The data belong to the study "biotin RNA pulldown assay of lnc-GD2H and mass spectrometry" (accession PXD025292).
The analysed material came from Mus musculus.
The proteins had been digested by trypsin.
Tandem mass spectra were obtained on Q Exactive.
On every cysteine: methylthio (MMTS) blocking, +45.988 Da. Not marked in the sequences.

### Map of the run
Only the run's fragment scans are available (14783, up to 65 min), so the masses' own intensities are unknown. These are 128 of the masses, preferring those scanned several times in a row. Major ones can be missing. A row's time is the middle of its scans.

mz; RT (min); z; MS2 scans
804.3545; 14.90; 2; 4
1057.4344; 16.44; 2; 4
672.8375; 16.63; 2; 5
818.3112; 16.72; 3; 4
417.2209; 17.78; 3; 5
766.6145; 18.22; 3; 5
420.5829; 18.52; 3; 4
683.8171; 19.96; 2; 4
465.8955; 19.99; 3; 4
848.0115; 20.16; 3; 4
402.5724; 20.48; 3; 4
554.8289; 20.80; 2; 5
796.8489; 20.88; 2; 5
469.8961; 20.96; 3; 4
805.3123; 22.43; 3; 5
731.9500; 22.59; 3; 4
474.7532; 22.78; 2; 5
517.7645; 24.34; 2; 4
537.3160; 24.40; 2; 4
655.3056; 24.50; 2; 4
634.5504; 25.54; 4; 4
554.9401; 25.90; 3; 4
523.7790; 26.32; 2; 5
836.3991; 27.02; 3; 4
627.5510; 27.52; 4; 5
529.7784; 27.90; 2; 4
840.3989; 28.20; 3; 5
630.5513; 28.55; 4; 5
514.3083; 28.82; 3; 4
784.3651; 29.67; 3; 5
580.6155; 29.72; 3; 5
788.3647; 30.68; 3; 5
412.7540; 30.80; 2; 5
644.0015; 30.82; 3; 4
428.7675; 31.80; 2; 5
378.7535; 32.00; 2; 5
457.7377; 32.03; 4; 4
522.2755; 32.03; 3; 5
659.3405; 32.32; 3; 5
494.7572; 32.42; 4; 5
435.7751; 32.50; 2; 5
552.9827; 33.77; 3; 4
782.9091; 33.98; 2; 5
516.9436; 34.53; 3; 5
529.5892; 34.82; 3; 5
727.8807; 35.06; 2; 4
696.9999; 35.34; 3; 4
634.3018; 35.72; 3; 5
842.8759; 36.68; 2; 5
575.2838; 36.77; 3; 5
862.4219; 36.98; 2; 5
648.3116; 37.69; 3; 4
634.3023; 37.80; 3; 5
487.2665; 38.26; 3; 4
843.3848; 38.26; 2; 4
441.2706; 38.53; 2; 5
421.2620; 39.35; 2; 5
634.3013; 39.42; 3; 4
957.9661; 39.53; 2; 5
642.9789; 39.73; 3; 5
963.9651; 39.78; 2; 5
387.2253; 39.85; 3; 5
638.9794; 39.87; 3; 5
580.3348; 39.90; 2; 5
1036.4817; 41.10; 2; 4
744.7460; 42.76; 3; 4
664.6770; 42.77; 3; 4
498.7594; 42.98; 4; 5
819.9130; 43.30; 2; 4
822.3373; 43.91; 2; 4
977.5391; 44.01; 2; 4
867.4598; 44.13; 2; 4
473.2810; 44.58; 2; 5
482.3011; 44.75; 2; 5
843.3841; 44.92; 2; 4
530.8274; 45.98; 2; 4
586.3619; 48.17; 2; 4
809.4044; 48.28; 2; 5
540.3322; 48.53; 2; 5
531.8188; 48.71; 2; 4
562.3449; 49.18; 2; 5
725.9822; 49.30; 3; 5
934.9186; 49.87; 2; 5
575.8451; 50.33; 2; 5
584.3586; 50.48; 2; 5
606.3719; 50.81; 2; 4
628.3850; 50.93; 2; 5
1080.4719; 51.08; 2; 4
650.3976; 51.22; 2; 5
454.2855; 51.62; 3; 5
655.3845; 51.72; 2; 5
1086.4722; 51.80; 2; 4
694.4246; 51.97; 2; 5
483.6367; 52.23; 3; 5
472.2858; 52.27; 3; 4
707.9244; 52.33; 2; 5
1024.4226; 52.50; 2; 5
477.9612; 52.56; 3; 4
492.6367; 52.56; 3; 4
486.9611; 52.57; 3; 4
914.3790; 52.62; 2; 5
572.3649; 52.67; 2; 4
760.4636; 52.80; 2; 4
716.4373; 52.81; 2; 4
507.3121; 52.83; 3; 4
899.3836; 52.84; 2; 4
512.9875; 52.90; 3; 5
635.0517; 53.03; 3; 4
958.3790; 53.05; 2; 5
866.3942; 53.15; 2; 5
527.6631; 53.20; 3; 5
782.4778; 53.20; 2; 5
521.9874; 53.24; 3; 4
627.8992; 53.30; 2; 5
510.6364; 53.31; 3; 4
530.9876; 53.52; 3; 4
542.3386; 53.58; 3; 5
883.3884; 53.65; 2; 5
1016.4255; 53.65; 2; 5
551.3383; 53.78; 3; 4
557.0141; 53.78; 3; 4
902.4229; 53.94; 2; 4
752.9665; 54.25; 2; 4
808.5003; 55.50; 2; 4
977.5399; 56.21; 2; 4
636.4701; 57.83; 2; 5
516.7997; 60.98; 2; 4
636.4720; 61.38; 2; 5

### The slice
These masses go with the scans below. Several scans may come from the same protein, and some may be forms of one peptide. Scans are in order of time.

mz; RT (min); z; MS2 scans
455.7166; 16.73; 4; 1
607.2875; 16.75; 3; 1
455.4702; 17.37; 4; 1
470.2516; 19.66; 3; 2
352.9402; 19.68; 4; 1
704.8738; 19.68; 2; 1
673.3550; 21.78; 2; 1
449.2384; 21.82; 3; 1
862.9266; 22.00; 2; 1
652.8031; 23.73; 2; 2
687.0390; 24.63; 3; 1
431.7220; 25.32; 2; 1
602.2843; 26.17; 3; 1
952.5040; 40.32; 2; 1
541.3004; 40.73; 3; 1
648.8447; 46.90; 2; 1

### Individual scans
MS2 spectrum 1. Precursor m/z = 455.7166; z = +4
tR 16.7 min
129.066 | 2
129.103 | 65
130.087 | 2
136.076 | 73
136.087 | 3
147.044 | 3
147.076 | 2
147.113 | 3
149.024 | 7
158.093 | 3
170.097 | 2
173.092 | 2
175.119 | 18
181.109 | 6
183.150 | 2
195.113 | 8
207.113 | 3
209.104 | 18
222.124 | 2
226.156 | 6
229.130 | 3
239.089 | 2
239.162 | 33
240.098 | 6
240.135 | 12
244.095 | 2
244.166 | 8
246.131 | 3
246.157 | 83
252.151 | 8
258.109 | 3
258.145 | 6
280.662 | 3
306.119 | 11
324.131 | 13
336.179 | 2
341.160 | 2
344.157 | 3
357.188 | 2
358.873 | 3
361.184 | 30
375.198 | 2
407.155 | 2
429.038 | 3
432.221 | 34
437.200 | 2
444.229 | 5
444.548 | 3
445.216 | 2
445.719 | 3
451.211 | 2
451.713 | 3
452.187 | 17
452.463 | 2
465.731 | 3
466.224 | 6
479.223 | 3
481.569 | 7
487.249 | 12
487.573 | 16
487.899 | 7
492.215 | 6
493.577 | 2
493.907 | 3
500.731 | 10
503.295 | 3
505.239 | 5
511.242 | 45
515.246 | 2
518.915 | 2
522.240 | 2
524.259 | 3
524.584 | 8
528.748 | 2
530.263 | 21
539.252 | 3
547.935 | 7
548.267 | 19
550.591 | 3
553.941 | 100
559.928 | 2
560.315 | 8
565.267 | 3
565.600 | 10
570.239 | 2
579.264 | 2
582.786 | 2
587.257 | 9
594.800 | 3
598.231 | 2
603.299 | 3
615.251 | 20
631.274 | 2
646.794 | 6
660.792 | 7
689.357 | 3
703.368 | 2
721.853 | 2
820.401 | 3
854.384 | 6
Candidate: HADQYKEQMEKAN[+0.9840]AR
Estimated confidence: 99%
Peaks accounted for: 136.076 imm Y; 158.093 y1-NH3; 175.119 y1; 181.109 a2; 209.104 b2; 229.130 y2-NH3; 240.098 EQ-H2O internal; 240.135 KE-H2O internal; 244.095 DQ internal; 246.157 y2; 258.109 EQ internal; 258.145 KE internal; 280.662 y5 2+; 306.119 b3-H2O; 324.131 b3; 336.179 y6-H2O 2+; 344.157 y3-NH3; 361.184 y3; 407.155 DQY internal; 432.221 y4; 451.211 precursor-H2O 4+; 452.187 b4; 465.731 y8-H2O 2+; 466.224 y8-NH3 2+; 492.215 b8-NH3 2+; 500.731 b8 2+; 539.252 y9 2+; 560.315 y5; 587.257 a5; 598.231 b5-NH3; 603.299 y10 2+; 615.251 b5; 689.357 y6; 820.401 y7; 854.384 b7-H2O

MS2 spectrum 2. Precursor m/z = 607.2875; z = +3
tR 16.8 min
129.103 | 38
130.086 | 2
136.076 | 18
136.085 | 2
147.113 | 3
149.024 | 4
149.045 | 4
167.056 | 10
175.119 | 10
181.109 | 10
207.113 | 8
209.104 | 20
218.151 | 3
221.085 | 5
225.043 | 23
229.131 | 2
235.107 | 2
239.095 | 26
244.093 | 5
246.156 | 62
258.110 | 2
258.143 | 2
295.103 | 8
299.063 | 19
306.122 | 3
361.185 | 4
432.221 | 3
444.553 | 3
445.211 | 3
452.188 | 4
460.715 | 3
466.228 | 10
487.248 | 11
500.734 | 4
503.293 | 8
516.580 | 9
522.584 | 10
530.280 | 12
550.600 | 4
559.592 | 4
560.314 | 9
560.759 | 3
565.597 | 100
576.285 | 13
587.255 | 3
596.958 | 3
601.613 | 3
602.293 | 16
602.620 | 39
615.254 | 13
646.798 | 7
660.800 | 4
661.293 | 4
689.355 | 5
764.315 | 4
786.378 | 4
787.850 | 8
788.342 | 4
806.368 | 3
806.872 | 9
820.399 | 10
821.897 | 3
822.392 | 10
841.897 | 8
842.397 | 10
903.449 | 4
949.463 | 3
The same neutral mass as scan 1, at another charge and at about the same time. Shared peaks include that scan's b8 2+, y1, y2, y3, y4, y5, y6 and y7.
Candidate: HADQYKEQMEKAN[+0.9840]AR
Estimated confidence: 99%
Peaks accounted for: 136.076 imm Y; 175.119 y1; 181.109 a2; 209.104 b2; 229.131 y2-NH3; 246.156 y2; 258.110 AN[+0.9840]A internal; 306.122 b3-H2O; 361.185 y3; 432.221 y4; 452.188 b4; 500.734 b8 2+; 560.314 y5; 587.255 a5; 601.613 precursor-NH3 3+; 615.254 b5; 689.355 y6; 787.850 b13 2+; 806.368 y13 2+; 820.399 y7; 841.897 y14 2+; 842.397 y14 2+ iso1

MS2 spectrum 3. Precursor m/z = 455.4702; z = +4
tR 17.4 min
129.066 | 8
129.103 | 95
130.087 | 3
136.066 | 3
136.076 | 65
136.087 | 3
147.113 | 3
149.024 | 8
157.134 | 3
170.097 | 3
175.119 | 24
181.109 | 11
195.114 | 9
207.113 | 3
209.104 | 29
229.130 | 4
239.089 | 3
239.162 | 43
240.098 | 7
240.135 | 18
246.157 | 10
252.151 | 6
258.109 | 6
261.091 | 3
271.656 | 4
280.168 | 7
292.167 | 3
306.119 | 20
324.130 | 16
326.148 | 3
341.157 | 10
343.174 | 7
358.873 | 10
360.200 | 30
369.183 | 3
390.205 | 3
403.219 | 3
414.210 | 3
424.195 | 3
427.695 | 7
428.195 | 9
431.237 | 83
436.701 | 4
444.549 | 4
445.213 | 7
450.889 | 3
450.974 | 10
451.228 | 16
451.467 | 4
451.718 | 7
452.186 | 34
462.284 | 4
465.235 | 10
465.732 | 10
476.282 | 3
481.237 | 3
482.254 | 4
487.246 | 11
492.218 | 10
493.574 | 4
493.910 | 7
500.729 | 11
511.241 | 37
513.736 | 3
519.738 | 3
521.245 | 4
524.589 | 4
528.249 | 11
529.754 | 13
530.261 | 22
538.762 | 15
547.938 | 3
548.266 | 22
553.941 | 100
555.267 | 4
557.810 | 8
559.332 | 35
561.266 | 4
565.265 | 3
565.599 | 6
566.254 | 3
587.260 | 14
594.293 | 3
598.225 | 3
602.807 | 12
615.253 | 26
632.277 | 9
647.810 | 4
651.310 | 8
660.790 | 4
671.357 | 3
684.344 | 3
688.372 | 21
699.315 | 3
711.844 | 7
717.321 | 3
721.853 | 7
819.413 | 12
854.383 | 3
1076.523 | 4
Relative to scan 1, this peptide measures about 0.99 Da lighter. Shared peaks include that scan's b2, b3, b4, b5, b8 2+, y1 and y2. Shifted by that mass, divided by the ion's charge: scan 1's y3 to 360.200, y4 to 431.237, y5 to 559.332, y5 2+ to 280.168, y6 to 688.372.
Candidate: HADQYKEQMEKANAR
Estimated confidence: 99%
Peaks accounted for: 136.076 imm Y; 175.119 y1; 181.109 a2; 209.104 b2; 229.130 y2-NH3; 240.098 EQ-H2O internal; 246.157 y2; 258.109 EQ internal; 261.091 ME internal; 271.656 y5-NH3 2+; 280.168 y5 2+; 292.167 YK internal; 306.119 b3-H2O; 324.130 b3; 343.174 y3-NH3; 360.200 y3; 414.210 y4-NH3; 424.195 a4; 427.695 b7-H2O 2+; 431.237 y4; 436.701 b7 2+; 450.974 precursor-H2O 4+; 451.228 precursor-H2O 4+ iso1; 452.186 b4; 465.235 y8-H2O 2+; 465.732 y8-NH3 2+; 492.218 b8-NH3 2+; 500.729 b8 2+; 529.754 y9-H2O 2+; 538.762 y9 2+; 559.332 y5; 561.266 y14 3+; 566.254 b9 2+; 587.260 a5; 594.293 y10-NH3 2+; 598.225 b5-NH3; 602.807 y10 2+; 615.253 b5; 671.357 y6-NH3; 684.344 y11 2+; 688.372 y6; 819.413 y7; 854.383 b7-H2O; 1076.523 y9

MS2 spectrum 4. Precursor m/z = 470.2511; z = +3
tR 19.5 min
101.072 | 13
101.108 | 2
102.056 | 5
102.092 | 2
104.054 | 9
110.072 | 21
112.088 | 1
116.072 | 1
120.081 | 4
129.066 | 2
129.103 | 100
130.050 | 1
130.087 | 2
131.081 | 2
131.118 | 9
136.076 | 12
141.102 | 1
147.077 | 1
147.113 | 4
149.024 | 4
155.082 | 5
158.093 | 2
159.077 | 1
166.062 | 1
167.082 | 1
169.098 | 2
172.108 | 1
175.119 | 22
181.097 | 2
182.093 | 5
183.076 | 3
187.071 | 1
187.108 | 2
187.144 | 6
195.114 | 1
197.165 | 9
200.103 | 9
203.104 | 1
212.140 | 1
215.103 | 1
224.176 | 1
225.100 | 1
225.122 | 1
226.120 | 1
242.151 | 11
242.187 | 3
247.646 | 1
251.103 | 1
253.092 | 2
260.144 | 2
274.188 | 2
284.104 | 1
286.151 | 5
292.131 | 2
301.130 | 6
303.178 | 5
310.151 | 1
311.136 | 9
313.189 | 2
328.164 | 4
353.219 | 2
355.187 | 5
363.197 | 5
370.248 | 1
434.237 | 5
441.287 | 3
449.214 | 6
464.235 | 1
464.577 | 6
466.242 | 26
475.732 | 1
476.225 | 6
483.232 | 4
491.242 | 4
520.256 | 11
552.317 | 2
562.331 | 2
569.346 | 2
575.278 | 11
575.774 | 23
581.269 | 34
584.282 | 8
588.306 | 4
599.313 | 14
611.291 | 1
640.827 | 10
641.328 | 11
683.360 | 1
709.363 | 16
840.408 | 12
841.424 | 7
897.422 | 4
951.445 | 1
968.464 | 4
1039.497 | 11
Candidate: KLQAQMKDYQR
Estimated confidence: 99%
Peaks accounted for: 101.072 imm Q; 101.108 a1; 104.054 imm M; 112.088 imm R-NH3; 136.076 imm Y; 158.093 y1-NH3; 172.108 QA-CO internal; 175.119 y1; 200.103 QA internal; 212.140 b4-H2O 2+; 224.176 b2-H2O; 242.151 LQ internal; 242.187 b2; 260.144 MK internal; 286.151 y2-NH3; 292.131 YQ internal; 303.178 y2; 313.189 LQA internal; 328.164 QAQ internal; 353.219 b3-NH3; 355.187 y5 2+; 370.248 b3; 441.287 b4; 449.214 y3-NH3; 464.577 precursor-NH3 3+; 466.242 y3; 475.732 y7-H2O 2+; 476.225 y7-NH3 2+; 520.256 y8 2+; 552.317 b5-NH3; 569.346 b5; 575.278 y9-H2O 2+; 575.774 y9-NH3 2+; 581.269 y4; 584.282 y9 2+; 640.827 y10 2+; 641.328 y10 2+ iso1; 683.360 b6-NH3; 709.363 y5; 840.408 y6; 951.445 y7-NH3; 968.464 y7; 1039.497 y8

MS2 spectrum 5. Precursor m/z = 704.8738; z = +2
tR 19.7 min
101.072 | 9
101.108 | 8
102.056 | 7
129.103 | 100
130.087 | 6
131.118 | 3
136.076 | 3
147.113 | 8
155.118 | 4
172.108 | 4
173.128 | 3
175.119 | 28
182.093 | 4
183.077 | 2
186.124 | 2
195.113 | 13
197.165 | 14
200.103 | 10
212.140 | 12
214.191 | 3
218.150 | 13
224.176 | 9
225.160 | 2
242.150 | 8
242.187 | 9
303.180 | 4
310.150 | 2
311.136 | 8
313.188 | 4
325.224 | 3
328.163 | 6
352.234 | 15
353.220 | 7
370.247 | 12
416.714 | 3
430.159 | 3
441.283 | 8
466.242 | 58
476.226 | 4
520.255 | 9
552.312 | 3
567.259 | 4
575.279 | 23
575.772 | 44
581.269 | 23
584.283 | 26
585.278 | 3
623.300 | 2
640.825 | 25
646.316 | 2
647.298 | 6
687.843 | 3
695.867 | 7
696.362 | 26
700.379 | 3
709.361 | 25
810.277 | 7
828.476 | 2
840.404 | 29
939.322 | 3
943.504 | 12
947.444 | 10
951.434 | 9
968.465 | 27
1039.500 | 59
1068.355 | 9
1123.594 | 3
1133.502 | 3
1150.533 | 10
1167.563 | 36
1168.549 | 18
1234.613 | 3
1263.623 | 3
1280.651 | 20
The same neutral mass as scan 4, at another charge and at about the same time. Recurring here: scan 4's y4, y5, y6, y7, y8, y8 2+, y9 2+ and y10 2+.
Candidate: KLQAQMKDYQR
Estimated confidence: 99%
Peaks accounted for: 101.072 imm Q; 101.108 a1; 136.076 imm Y; 172.108 QA-CO internal; 175.119 y1; 200.103 QA internal; 214.191 a2; 224.176 b2-H2O; 225.160 b2-NH3; 242.150 LQ internal; 242.187 b2; 303.180 y2; 313.188 LQA internal; 328.163 QAQ internal; 352.234 b3-H2O; 353.220 b3-NH3; 370.247 b3; 441.283 b4; 466.242 y3; 476.226 y7-NH3 2+; 520.255 y8 2+; 552.312 b5-NH3; 575.279 y9-H2O 2+; 575.772 y9-NH3 2+; 581.269 y4; 584.283 y9 2+; 640.825 y10 2+; 695.867 precursor-H2O 2+; 696.362 precursor-NH3 2+; 700.379 b6; 709.361 y5; 828.476 b7; 840.404 y6; 943.504 b8; 951.434 y7-NH3; 968.465 y7; 1039.500 y8; 1150.533 y9-NH3; 1167.563 y9; 1263.623 y10-NH3; 1280.651 y10
Likely also present: KGTGDCSDEEVDGKADGADAK, 3+, precursor 705.29. Ions: 147.113 y1; 186.124 b2; 218.150 y2; 647.298 y7; 810.277 b8; 939.322 b9; 947.444 y10; 1068.355 b10

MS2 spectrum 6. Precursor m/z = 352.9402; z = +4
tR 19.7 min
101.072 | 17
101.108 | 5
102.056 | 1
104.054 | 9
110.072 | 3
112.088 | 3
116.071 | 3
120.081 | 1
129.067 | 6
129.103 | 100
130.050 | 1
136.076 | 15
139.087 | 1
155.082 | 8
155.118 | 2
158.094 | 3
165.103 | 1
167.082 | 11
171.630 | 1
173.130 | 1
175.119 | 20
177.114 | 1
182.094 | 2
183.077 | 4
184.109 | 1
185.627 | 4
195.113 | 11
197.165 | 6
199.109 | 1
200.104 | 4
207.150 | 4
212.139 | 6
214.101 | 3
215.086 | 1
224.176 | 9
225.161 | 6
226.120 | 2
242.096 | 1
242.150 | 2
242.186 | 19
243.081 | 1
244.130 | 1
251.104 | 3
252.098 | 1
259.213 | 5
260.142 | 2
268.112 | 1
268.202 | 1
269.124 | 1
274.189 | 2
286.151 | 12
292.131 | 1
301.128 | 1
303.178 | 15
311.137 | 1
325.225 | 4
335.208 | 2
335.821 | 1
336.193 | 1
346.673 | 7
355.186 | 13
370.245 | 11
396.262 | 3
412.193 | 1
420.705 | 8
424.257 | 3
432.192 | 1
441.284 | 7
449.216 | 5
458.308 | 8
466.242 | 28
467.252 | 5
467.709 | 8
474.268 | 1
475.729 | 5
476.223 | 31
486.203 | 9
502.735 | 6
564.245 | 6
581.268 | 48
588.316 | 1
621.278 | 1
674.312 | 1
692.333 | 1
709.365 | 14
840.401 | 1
Same neutral mass as scan 4, at another charge and at about the same time. The peaks in common include that scan's b4, y1, y2, y3, y4, y5, y5 2+ and y6.
Candidate: KLQAQMKDYQR
Estimated confidence: 99%
Peaks accounted for: 101.072 imm Q; 101.108 a1; 104.054 imm M; 112.088 imm R-NH3; 136.076 imm Y; 158.094 y1-NH3; 175.119 y1; 177.114 b3-NH3 2+; 185.627 b3 2+; 200.104 QA internal; 212.139 b4-H2O 2+; 224.176 b2-H2O; 225.161 b2-NH3; 242.150 LQ internal; 242.186 b2; 244.130 KD internal; 260.142 MK internal; 286.151 y2-NH3; 292.131 YQ internal; 303.178 y2; 346.673 y5-NH3 2+; 355.186 y5 2+; 370.245 b3; 412.193 y6-NH3 2+; 420.705 y6 2+; 424.257 b4-NH3; 441.284 b4; 449.216 y3-NH3; 466.242 y3; 475.729 y7-H2O 2+; 476.223 y7-NH3 2+; 564.245 y4-NH3; 581.268 y4; 692.333 y5-NH3; 709.365 y5; 840.401 y6

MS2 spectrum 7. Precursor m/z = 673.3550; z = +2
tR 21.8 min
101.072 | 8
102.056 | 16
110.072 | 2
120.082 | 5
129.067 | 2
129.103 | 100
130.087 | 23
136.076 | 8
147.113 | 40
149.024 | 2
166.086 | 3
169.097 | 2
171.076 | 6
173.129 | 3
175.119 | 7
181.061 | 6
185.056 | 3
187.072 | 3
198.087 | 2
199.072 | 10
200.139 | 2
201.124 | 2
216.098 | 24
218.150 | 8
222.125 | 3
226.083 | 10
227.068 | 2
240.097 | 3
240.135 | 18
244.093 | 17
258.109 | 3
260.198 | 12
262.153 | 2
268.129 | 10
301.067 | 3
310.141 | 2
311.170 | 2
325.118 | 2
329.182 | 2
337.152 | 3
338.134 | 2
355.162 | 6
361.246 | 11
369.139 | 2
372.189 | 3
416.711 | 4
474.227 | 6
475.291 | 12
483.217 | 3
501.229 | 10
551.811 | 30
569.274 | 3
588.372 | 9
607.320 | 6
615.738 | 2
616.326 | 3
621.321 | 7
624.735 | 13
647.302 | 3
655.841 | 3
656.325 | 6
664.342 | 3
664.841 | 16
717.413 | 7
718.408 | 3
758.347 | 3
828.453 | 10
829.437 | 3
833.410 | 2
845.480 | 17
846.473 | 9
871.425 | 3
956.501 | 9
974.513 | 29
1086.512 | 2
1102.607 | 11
Candidate: NEKEQELNTLK
Estimated confidence: 99%
Peaks accounted for: 101.072 imm Q; 102.056 imm E; 129.103 y1-H2O; 130.087 y1-NH3; 147.113 y1; 216.098 a2; 226.083 b2-H2O; 227.068 b2-NH3; 240.097 EQ-H2O internal; 244.093 b2; 258.109 EQ internal; 260.198 y2; 311.170 LNT-H2O internal; 329.182 LNT internal; 355.162 b3-NH3; 361.246 y3; 372.189 b3; 475.291 y4; 483.217 b4-H2O; 501.229 b4; 551.811 y9 2+; 588.372 y5; 607.320 y10-H2O 2+; 616.326 y10 2+; 664.342 precursor-H2O 2+; 664.841 precursor-NH3 2+; 717.413 y6; 758.347 b6; 828.453 y7-NH3; 845.480 y7; 871.425 b7; 956.501 y8-H2O; 974.513 y8; 1086.512 b9; 1102.607 y9

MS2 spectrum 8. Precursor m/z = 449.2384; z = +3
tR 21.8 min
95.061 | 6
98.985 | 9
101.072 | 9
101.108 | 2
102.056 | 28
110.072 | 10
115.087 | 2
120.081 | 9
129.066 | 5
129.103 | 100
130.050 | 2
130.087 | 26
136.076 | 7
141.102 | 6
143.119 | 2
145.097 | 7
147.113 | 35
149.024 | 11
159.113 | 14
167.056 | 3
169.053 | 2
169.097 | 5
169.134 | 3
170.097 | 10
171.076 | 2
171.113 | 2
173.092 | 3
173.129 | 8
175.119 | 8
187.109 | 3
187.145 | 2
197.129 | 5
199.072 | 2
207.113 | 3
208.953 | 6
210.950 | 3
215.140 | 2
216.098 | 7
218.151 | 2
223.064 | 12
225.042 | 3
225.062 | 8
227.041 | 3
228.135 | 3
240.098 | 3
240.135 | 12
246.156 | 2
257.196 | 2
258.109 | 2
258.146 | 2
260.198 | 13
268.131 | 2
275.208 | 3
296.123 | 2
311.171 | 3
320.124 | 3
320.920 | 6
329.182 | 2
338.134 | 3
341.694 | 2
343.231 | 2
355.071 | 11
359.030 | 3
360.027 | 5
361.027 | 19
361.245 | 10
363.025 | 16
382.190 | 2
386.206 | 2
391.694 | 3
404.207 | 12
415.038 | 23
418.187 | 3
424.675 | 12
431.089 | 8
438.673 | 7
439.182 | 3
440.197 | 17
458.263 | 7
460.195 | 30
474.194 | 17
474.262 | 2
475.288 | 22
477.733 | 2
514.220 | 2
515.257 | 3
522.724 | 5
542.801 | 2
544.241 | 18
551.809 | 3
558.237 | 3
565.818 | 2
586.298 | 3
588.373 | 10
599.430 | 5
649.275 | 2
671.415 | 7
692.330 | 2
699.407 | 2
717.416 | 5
The same neutral mass as scan 7, at another charge and at about the same time. Recurring here: scan 7's y1, y2, y3, y4, y5, y6 and y9 2+.
Candidate: NEKEQELNTLK
Estimated confidence: 99%
Peaks accounted for: 101.072 imm Q; 101.108 imm K; 102.056 imm E; 129.103 y1-H2O; 130.087 y1-NH3; 147.113 y1; 216.098 a2; 260.198 y2; 343.231 y3-H2O; 361.245 y3; 458.263 y4-NH3; 475.288 y4; 542.801 y9-H2O 2+; 551.809 y9 2+; 588.373 y5; 699.407 y6-H2O; 717.416 y6

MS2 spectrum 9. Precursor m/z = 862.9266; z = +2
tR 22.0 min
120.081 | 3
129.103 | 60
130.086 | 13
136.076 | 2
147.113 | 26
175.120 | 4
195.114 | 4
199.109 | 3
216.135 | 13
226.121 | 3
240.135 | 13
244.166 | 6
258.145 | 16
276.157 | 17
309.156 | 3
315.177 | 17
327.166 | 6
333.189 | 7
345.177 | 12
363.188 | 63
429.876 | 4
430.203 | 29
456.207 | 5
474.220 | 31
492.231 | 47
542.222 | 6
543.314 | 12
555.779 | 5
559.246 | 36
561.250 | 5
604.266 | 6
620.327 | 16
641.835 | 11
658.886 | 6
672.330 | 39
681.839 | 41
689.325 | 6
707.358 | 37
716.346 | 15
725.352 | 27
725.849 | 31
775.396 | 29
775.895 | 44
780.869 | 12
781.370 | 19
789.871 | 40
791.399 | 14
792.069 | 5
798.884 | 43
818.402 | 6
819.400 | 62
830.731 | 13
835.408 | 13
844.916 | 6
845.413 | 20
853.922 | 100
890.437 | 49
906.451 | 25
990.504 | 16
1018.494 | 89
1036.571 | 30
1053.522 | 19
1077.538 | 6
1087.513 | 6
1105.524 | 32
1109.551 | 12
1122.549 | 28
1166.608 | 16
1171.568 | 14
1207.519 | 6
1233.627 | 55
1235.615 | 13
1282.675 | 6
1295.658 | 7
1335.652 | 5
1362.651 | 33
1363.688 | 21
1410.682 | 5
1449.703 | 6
Candidate: ASRDEIFAQSKESEK
Estimated confidence: 99%
Peaks accounted for: 120.081 imm F; 129.103 y1-H2O; 130.086 y1-NH3; 147.113 y1; 216.135 SK internal; 258.145 y2-H2O; 276.157 y2; 315.177 b3; 345.177 y3-H2O; 363.188 y3; 430.203 b4; 474.220 y4-H2O; 492.231 y4; 542.222 b5-NH3; 559.246 b5; 620.327 y5; 672.330 b6; 681.839 b12 2+; 707.358 y6; 716.346 b13-H2O 2+; 725.352 b13 2+; 725.849 b13 2+ iso1; 780.869 b14-H2O 2+; 781.370 b14-NH3 2+; 789.871 b14 2+; 818.402 y7-NH3; 819.400 b7; 835.408 y7; 853.922 precursor-H2O 2+; 890.437 b8; 906.451 y8; 990.504 a9; 1018.494 b9; 1053.522 y9; 1077.538 a10; 1087.513 b10-H2O; 1105.524 b10; 1166.608 y10; 1233.627 b11; 1295.658 y11; 1362.651 b12; 1410.682 y12; 1449.703 b13

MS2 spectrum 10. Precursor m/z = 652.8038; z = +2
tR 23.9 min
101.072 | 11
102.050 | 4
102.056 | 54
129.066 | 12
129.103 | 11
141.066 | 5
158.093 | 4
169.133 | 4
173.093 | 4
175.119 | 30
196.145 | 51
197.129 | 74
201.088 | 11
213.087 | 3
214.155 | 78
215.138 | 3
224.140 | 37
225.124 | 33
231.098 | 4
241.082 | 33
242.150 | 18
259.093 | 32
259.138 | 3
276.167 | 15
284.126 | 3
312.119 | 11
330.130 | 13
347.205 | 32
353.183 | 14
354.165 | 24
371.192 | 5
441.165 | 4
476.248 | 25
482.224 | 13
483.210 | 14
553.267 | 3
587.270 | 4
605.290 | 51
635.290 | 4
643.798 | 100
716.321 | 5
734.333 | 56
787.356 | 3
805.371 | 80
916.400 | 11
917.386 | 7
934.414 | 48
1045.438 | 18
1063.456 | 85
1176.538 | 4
Candidate: QLEEAEEEATR
Estimated confidence: 99%
Peaks accounted for: 101.072 a1; 102.056 imm E; 158.093 y1-NH3; 173.093 AT internal; 175.119 y1; 201.088 EA internal; 214.155 a2; 224.140 b2-H2O; 225.124 b2-NH3; 231.098 EE-CO internal; 241.082 EE-H2O internal; 242.150 b2; 259.093 EE internal; 259.138 y2-NH3; 276.167 y2; 312.119 EEA-H2O internal; 330.130 EEA internal; 347.205 y3; 353.183 b3-H2O; 354.165 b3-NH3; 371.192 b3; 476.248 y4; 482.224 b4-H2O; 483.210 b4-NH3; 553.267 b5-H2O; 605.290 y5; 643.798 precursor-H2O 2+; 716.321 y6-H2O; 734.333 y6; 787.356 y7-H2O; 805.371 y7; 916.400 y8-H2O; 917.386 y8-NH3; 934.414 y8; 1045.438 y9-H2O; 1063.456 y9; 1176.538 y10

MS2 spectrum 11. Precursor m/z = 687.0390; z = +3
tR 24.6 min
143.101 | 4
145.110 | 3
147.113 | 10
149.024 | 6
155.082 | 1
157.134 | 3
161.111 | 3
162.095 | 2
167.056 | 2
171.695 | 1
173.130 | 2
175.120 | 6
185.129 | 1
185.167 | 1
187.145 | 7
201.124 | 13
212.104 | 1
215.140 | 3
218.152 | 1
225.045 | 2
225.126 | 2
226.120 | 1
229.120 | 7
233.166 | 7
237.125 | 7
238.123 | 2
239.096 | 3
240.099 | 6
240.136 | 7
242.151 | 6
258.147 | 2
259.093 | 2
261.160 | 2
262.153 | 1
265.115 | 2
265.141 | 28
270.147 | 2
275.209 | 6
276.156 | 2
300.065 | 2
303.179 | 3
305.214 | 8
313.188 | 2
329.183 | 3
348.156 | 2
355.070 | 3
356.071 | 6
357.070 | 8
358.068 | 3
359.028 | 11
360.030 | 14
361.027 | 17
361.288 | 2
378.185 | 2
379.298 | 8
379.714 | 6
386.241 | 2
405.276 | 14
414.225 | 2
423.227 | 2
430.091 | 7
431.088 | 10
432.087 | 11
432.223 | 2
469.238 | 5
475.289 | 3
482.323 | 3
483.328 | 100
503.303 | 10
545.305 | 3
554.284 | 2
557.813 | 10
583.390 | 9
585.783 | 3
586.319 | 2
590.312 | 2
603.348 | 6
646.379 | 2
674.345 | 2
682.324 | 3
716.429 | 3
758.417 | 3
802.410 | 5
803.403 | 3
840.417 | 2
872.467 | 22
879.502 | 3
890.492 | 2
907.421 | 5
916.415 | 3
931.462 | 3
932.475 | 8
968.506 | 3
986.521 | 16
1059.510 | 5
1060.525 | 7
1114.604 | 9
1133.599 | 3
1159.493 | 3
Candidate: unknown

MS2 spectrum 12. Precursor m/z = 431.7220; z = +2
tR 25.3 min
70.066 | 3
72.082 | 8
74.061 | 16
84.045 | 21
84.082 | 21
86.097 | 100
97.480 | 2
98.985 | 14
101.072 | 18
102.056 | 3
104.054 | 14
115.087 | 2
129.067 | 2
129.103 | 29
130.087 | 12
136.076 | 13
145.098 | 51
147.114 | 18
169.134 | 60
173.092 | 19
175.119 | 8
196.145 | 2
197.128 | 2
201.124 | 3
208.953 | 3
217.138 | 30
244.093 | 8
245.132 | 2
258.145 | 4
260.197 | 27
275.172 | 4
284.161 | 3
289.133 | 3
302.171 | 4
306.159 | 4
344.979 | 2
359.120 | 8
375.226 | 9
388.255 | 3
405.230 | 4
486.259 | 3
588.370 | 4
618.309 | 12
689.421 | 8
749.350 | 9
Candidate: LMDQN[+0.9840]LK
Estimated confidence: 99%
Peaks accounted for: 84.045 imm Q-NH3; 84.082 imm K-NH3; 86.097 imm L/I; 101.072 imm Q; 104.054 imm M; 129.103 y1-H2O; 130.087 y1-NH3; 147.114 y1; 217.138 a2; 245.132 b2; 260.197 y2; 359.120 DQN[+0.9840] internal; 375.226 y3; 486.259 y4-NH3; 618.309 y5; 749.350 y6

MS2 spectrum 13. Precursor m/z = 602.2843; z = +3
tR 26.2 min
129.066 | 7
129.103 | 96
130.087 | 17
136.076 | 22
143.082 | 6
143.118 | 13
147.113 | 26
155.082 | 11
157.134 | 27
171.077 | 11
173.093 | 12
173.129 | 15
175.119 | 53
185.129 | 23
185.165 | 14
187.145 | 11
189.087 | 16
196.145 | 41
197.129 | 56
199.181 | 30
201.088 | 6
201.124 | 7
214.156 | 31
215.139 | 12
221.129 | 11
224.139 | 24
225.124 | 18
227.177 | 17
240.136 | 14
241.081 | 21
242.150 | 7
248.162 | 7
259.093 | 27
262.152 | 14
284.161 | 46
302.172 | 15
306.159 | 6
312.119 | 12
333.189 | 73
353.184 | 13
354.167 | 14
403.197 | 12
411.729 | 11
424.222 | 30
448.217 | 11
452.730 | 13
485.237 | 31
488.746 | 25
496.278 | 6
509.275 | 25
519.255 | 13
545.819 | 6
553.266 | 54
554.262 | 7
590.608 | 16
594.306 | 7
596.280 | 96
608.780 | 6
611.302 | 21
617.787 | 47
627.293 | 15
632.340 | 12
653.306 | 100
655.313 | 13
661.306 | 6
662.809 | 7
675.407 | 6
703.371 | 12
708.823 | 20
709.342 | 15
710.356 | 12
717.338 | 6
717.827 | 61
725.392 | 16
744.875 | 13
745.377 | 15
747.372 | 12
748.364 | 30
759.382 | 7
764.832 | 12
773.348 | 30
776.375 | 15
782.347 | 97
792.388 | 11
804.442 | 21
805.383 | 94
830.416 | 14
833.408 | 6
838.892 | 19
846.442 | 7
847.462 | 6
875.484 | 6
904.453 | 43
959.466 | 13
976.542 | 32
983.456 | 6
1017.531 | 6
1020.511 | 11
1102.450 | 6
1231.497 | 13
Candidate: QLEEAEEEATRAN[+0.9840]ASR
Estimated confidence: 99%
Peaks accounted for: 155.082 AT-H2O internal; 173.093 AT internal; 175.119 y1; 201.088 EA internal; 214.156 a2; 224.139 b2-H2O; 225.124 b2-NH3; 241.081 EE-H2O internal; 242.150 b2; 259.093 EE internal; 262.152 y2; 333.189 y3; 353.184 b3-H2O; 354.167 b3-NH3; 424.222 y8 2+; 448.217 y4; 488.746 y9 2+; 519.255 y5; 553.266 y10 2+; 596.280 precursor-H2O 3+; 608.780 y11-H2O 2+; 617.787 y11 2+; 653.306 y12 2+; 708.823 y13-H2O 2+; 717.827 y13 2+; 759.382 y7-NH3; 773.348 y14-H2O 2+; 782.347 y14 2+; 830.416 y8-NH3; 838.892 y15 2+

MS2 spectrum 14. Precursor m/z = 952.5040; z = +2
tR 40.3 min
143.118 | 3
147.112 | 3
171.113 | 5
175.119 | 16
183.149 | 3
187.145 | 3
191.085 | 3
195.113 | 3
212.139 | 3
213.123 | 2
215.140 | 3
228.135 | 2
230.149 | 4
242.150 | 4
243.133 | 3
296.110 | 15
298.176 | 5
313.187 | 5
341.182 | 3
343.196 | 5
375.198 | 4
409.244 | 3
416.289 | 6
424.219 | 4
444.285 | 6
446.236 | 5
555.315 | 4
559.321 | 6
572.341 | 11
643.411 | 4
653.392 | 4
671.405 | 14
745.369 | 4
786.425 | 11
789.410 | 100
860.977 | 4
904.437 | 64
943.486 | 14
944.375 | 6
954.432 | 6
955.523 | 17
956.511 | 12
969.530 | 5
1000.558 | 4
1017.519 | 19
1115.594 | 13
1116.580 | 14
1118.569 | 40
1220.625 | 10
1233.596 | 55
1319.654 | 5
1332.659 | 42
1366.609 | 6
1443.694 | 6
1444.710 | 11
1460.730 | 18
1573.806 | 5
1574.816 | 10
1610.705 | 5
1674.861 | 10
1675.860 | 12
Candidate: KTTLQVDTLN[+0.9840]TELAAER
Estimated confidence: 99%
Peaks accounted for: 175.119 y1; 187.145 TL-CO internal; 212.139 b2-H2O; 213.123 b2-NH3; 215.140 TL internal; 228.135 QV internal; 230.149 b2; 242.150 LQ internal; 243.133 EL internal; 313.187 b3-H2O; 343.196 TLQ internal; 375.198 y3; 416.289 a4; 444.285 b4; 446.236 y4; 555.315 b5-NH3; 559.321 y5; 572.341 b5; 643.411 a6; 653.392 b6-H2O; 671.405 b6; 786.425 b7; 789.410 y7; 904.437 y8; 943.486 precursor-H2O 2+; 1000.558 b9; 1017.519 y9; 1115.594 b10; 1118.569 y10; 1233.596 y11; 1332.659 y12; 1443.694 y13-NH3; 1460.730 y13; 1573.806 y14; 1674.861 y15; 1675.860 y15 iso1

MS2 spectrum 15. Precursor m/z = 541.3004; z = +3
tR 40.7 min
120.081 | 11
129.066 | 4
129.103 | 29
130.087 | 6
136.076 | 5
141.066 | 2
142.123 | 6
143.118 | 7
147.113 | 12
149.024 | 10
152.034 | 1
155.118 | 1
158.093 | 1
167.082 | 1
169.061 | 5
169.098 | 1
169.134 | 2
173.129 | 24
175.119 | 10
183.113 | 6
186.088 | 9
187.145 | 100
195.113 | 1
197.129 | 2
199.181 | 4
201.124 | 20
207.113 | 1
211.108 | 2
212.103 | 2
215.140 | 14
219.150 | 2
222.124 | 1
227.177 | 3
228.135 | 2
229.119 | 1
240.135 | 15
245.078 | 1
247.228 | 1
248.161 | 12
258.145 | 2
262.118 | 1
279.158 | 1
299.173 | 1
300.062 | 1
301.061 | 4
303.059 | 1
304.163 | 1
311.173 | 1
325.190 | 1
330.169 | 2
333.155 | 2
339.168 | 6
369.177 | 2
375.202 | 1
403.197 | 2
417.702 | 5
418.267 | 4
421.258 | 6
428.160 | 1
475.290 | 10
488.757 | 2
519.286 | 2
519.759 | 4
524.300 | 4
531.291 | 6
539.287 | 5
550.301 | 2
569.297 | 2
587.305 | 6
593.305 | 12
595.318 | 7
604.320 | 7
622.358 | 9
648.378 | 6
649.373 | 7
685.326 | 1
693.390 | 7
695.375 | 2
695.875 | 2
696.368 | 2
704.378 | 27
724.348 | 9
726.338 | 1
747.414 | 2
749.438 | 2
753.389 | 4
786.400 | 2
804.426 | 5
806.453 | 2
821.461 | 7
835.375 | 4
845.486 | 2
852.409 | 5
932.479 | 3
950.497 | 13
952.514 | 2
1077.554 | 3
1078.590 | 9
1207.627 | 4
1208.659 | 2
Candidate: TISLEKEQAFGGLTK
Estimated confidence: 99%
Peaks accounted for: 120.081 imm F; 129.103 y1-H2O; 130.087 y1-NH3; 147.113 y1; 187.145 a2; 197.129 b2-H2O; 201.124 y4-NH3 2+; 215.140 b2; 228.135 GGL internal; 240.135 EK-H2O internal; 248.161 y2; 258.145 EK internal; 262.118 FGG internal; 330.169 SLE internal; 333.155 AFGG internal; 375.202 FGGL internal; 418.267 y4; 475.290 y5; 531.291 y10-NH3 2+; 595.318 y11-H2O 2+; 604.320 y11 2+; 622.358 y6; 693.390 y7; 695.375 y13-H2O 2+; 695.875 y13-H2O 2+ iso1; 704.378 y13 2+; 804.426 y8-NH3; 821.461 y8; 932.479 y9-H2O; 950.497 y9; 1078.590 y10; 1207.627 y11

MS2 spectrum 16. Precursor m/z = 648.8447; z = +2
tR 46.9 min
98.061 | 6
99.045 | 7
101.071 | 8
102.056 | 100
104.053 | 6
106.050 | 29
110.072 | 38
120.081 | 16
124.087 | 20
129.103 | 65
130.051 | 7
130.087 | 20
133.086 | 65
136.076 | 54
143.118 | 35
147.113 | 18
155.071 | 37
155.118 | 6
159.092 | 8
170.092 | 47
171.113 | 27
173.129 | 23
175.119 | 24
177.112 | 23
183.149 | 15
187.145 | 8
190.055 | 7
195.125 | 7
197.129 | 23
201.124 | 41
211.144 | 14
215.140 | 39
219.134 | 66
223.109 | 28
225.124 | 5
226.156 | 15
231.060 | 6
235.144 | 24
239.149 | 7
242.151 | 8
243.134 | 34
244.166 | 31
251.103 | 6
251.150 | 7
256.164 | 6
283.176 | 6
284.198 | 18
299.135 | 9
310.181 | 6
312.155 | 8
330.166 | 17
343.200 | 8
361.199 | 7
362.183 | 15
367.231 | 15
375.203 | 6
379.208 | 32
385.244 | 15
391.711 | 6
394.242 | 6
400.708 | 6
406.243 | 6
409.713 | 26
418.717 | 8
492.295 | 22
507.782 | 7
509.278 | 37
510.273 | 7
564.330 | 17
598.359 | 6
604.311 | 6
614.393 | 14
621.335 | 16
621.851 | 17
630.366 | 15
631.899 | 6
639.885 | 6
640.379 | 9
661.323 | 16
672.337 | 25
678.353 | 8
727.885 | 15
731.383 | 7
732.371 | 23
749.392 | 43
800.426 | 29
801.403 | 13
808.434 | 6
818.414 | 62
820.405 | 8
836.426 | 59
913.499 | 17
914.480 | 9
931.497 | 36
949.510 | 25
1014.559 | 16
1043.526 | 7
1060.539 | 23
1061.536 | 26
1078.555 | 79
Candidate: QLHIEGASLELS
Estimated confidence: 99%
Peaks accounted for: 101.071 a1; 102.056 imm E; 106.050 y1; 110.072 imm H; 201.124 y2-H2O; 219.134 y2; 225.124 b2-NH3; 242.151 b2; 330.166 y3-H2O; 361.199 b3-H2O; 362.183 b3-NH3; 375.203 b7 2+; 379.208 b3; 409.713 b8-H2O 2+; 418.717 b8 2+; 492.295 b4; 604.311 b5-NH3; 621.335 b5; 661.323 b6-NH3; 678.353 b6; 731.383 b7-H2O; 732.371 b7-NH3; 749.392 b7; 808.434 a8; 818.414 b8-H2O; 836.426 b8; 931.497 b9-H2O; 949.510 b9; 1060.539 b10-H2O; 1061.536 b10-NH3; 1078.555 b10

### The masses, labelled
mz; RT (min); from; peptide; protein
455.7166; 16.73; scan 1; HADQYKEQMEKAN[+0.9840]AR; Myh10
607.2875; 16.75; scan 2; HADQYKEQMEKAN[+0.9840]AR; Myh10
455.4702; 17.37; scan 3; HADQYKEQMEKANAR; Myh10
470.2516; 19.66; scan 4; KLQAQMKDYQR; Myh10
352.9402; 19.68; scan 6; KLQAQMKDYQR; Myh10
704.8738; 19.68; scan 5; KLQAQMKDYQR; Myh10
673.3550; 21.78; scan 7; NEKEQELNTLK; Top2a
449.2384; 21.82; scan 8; NEKEQELNTLK; Top2a
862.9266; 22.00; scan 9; ASRDEIFAQSKESEK; Myh10
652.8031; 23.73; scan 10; QLEEAEEEATR; Myh10
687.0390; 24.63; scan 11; no label; -
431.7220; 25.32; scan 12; LMDQN[+0.9840]LK; Tpm3 (or a close relative)
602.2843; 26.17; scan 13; QLEEAEEEATRAN[+0.9840]ASR; Myh10
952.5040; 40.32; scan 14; KTTLQVDTLN[+0.9840]TELAAER; Myh10
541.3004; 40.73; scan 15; TISLEKEQAFGGLTK; Rexo4
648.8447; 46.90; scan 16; QLHIEGASLELS; Myh10

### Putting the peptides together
- Scans 1, 2, 3, 4, 5, 6, 9, 10, 13, 14 and 16: 7 peptides of Myosin-10 (Myh10, Q61879). These scans cover residues 1649-1659, 1666-1680, 1761-1777, 1864-1878, 1885-1900 and 1945-1956 of its 1976 residues.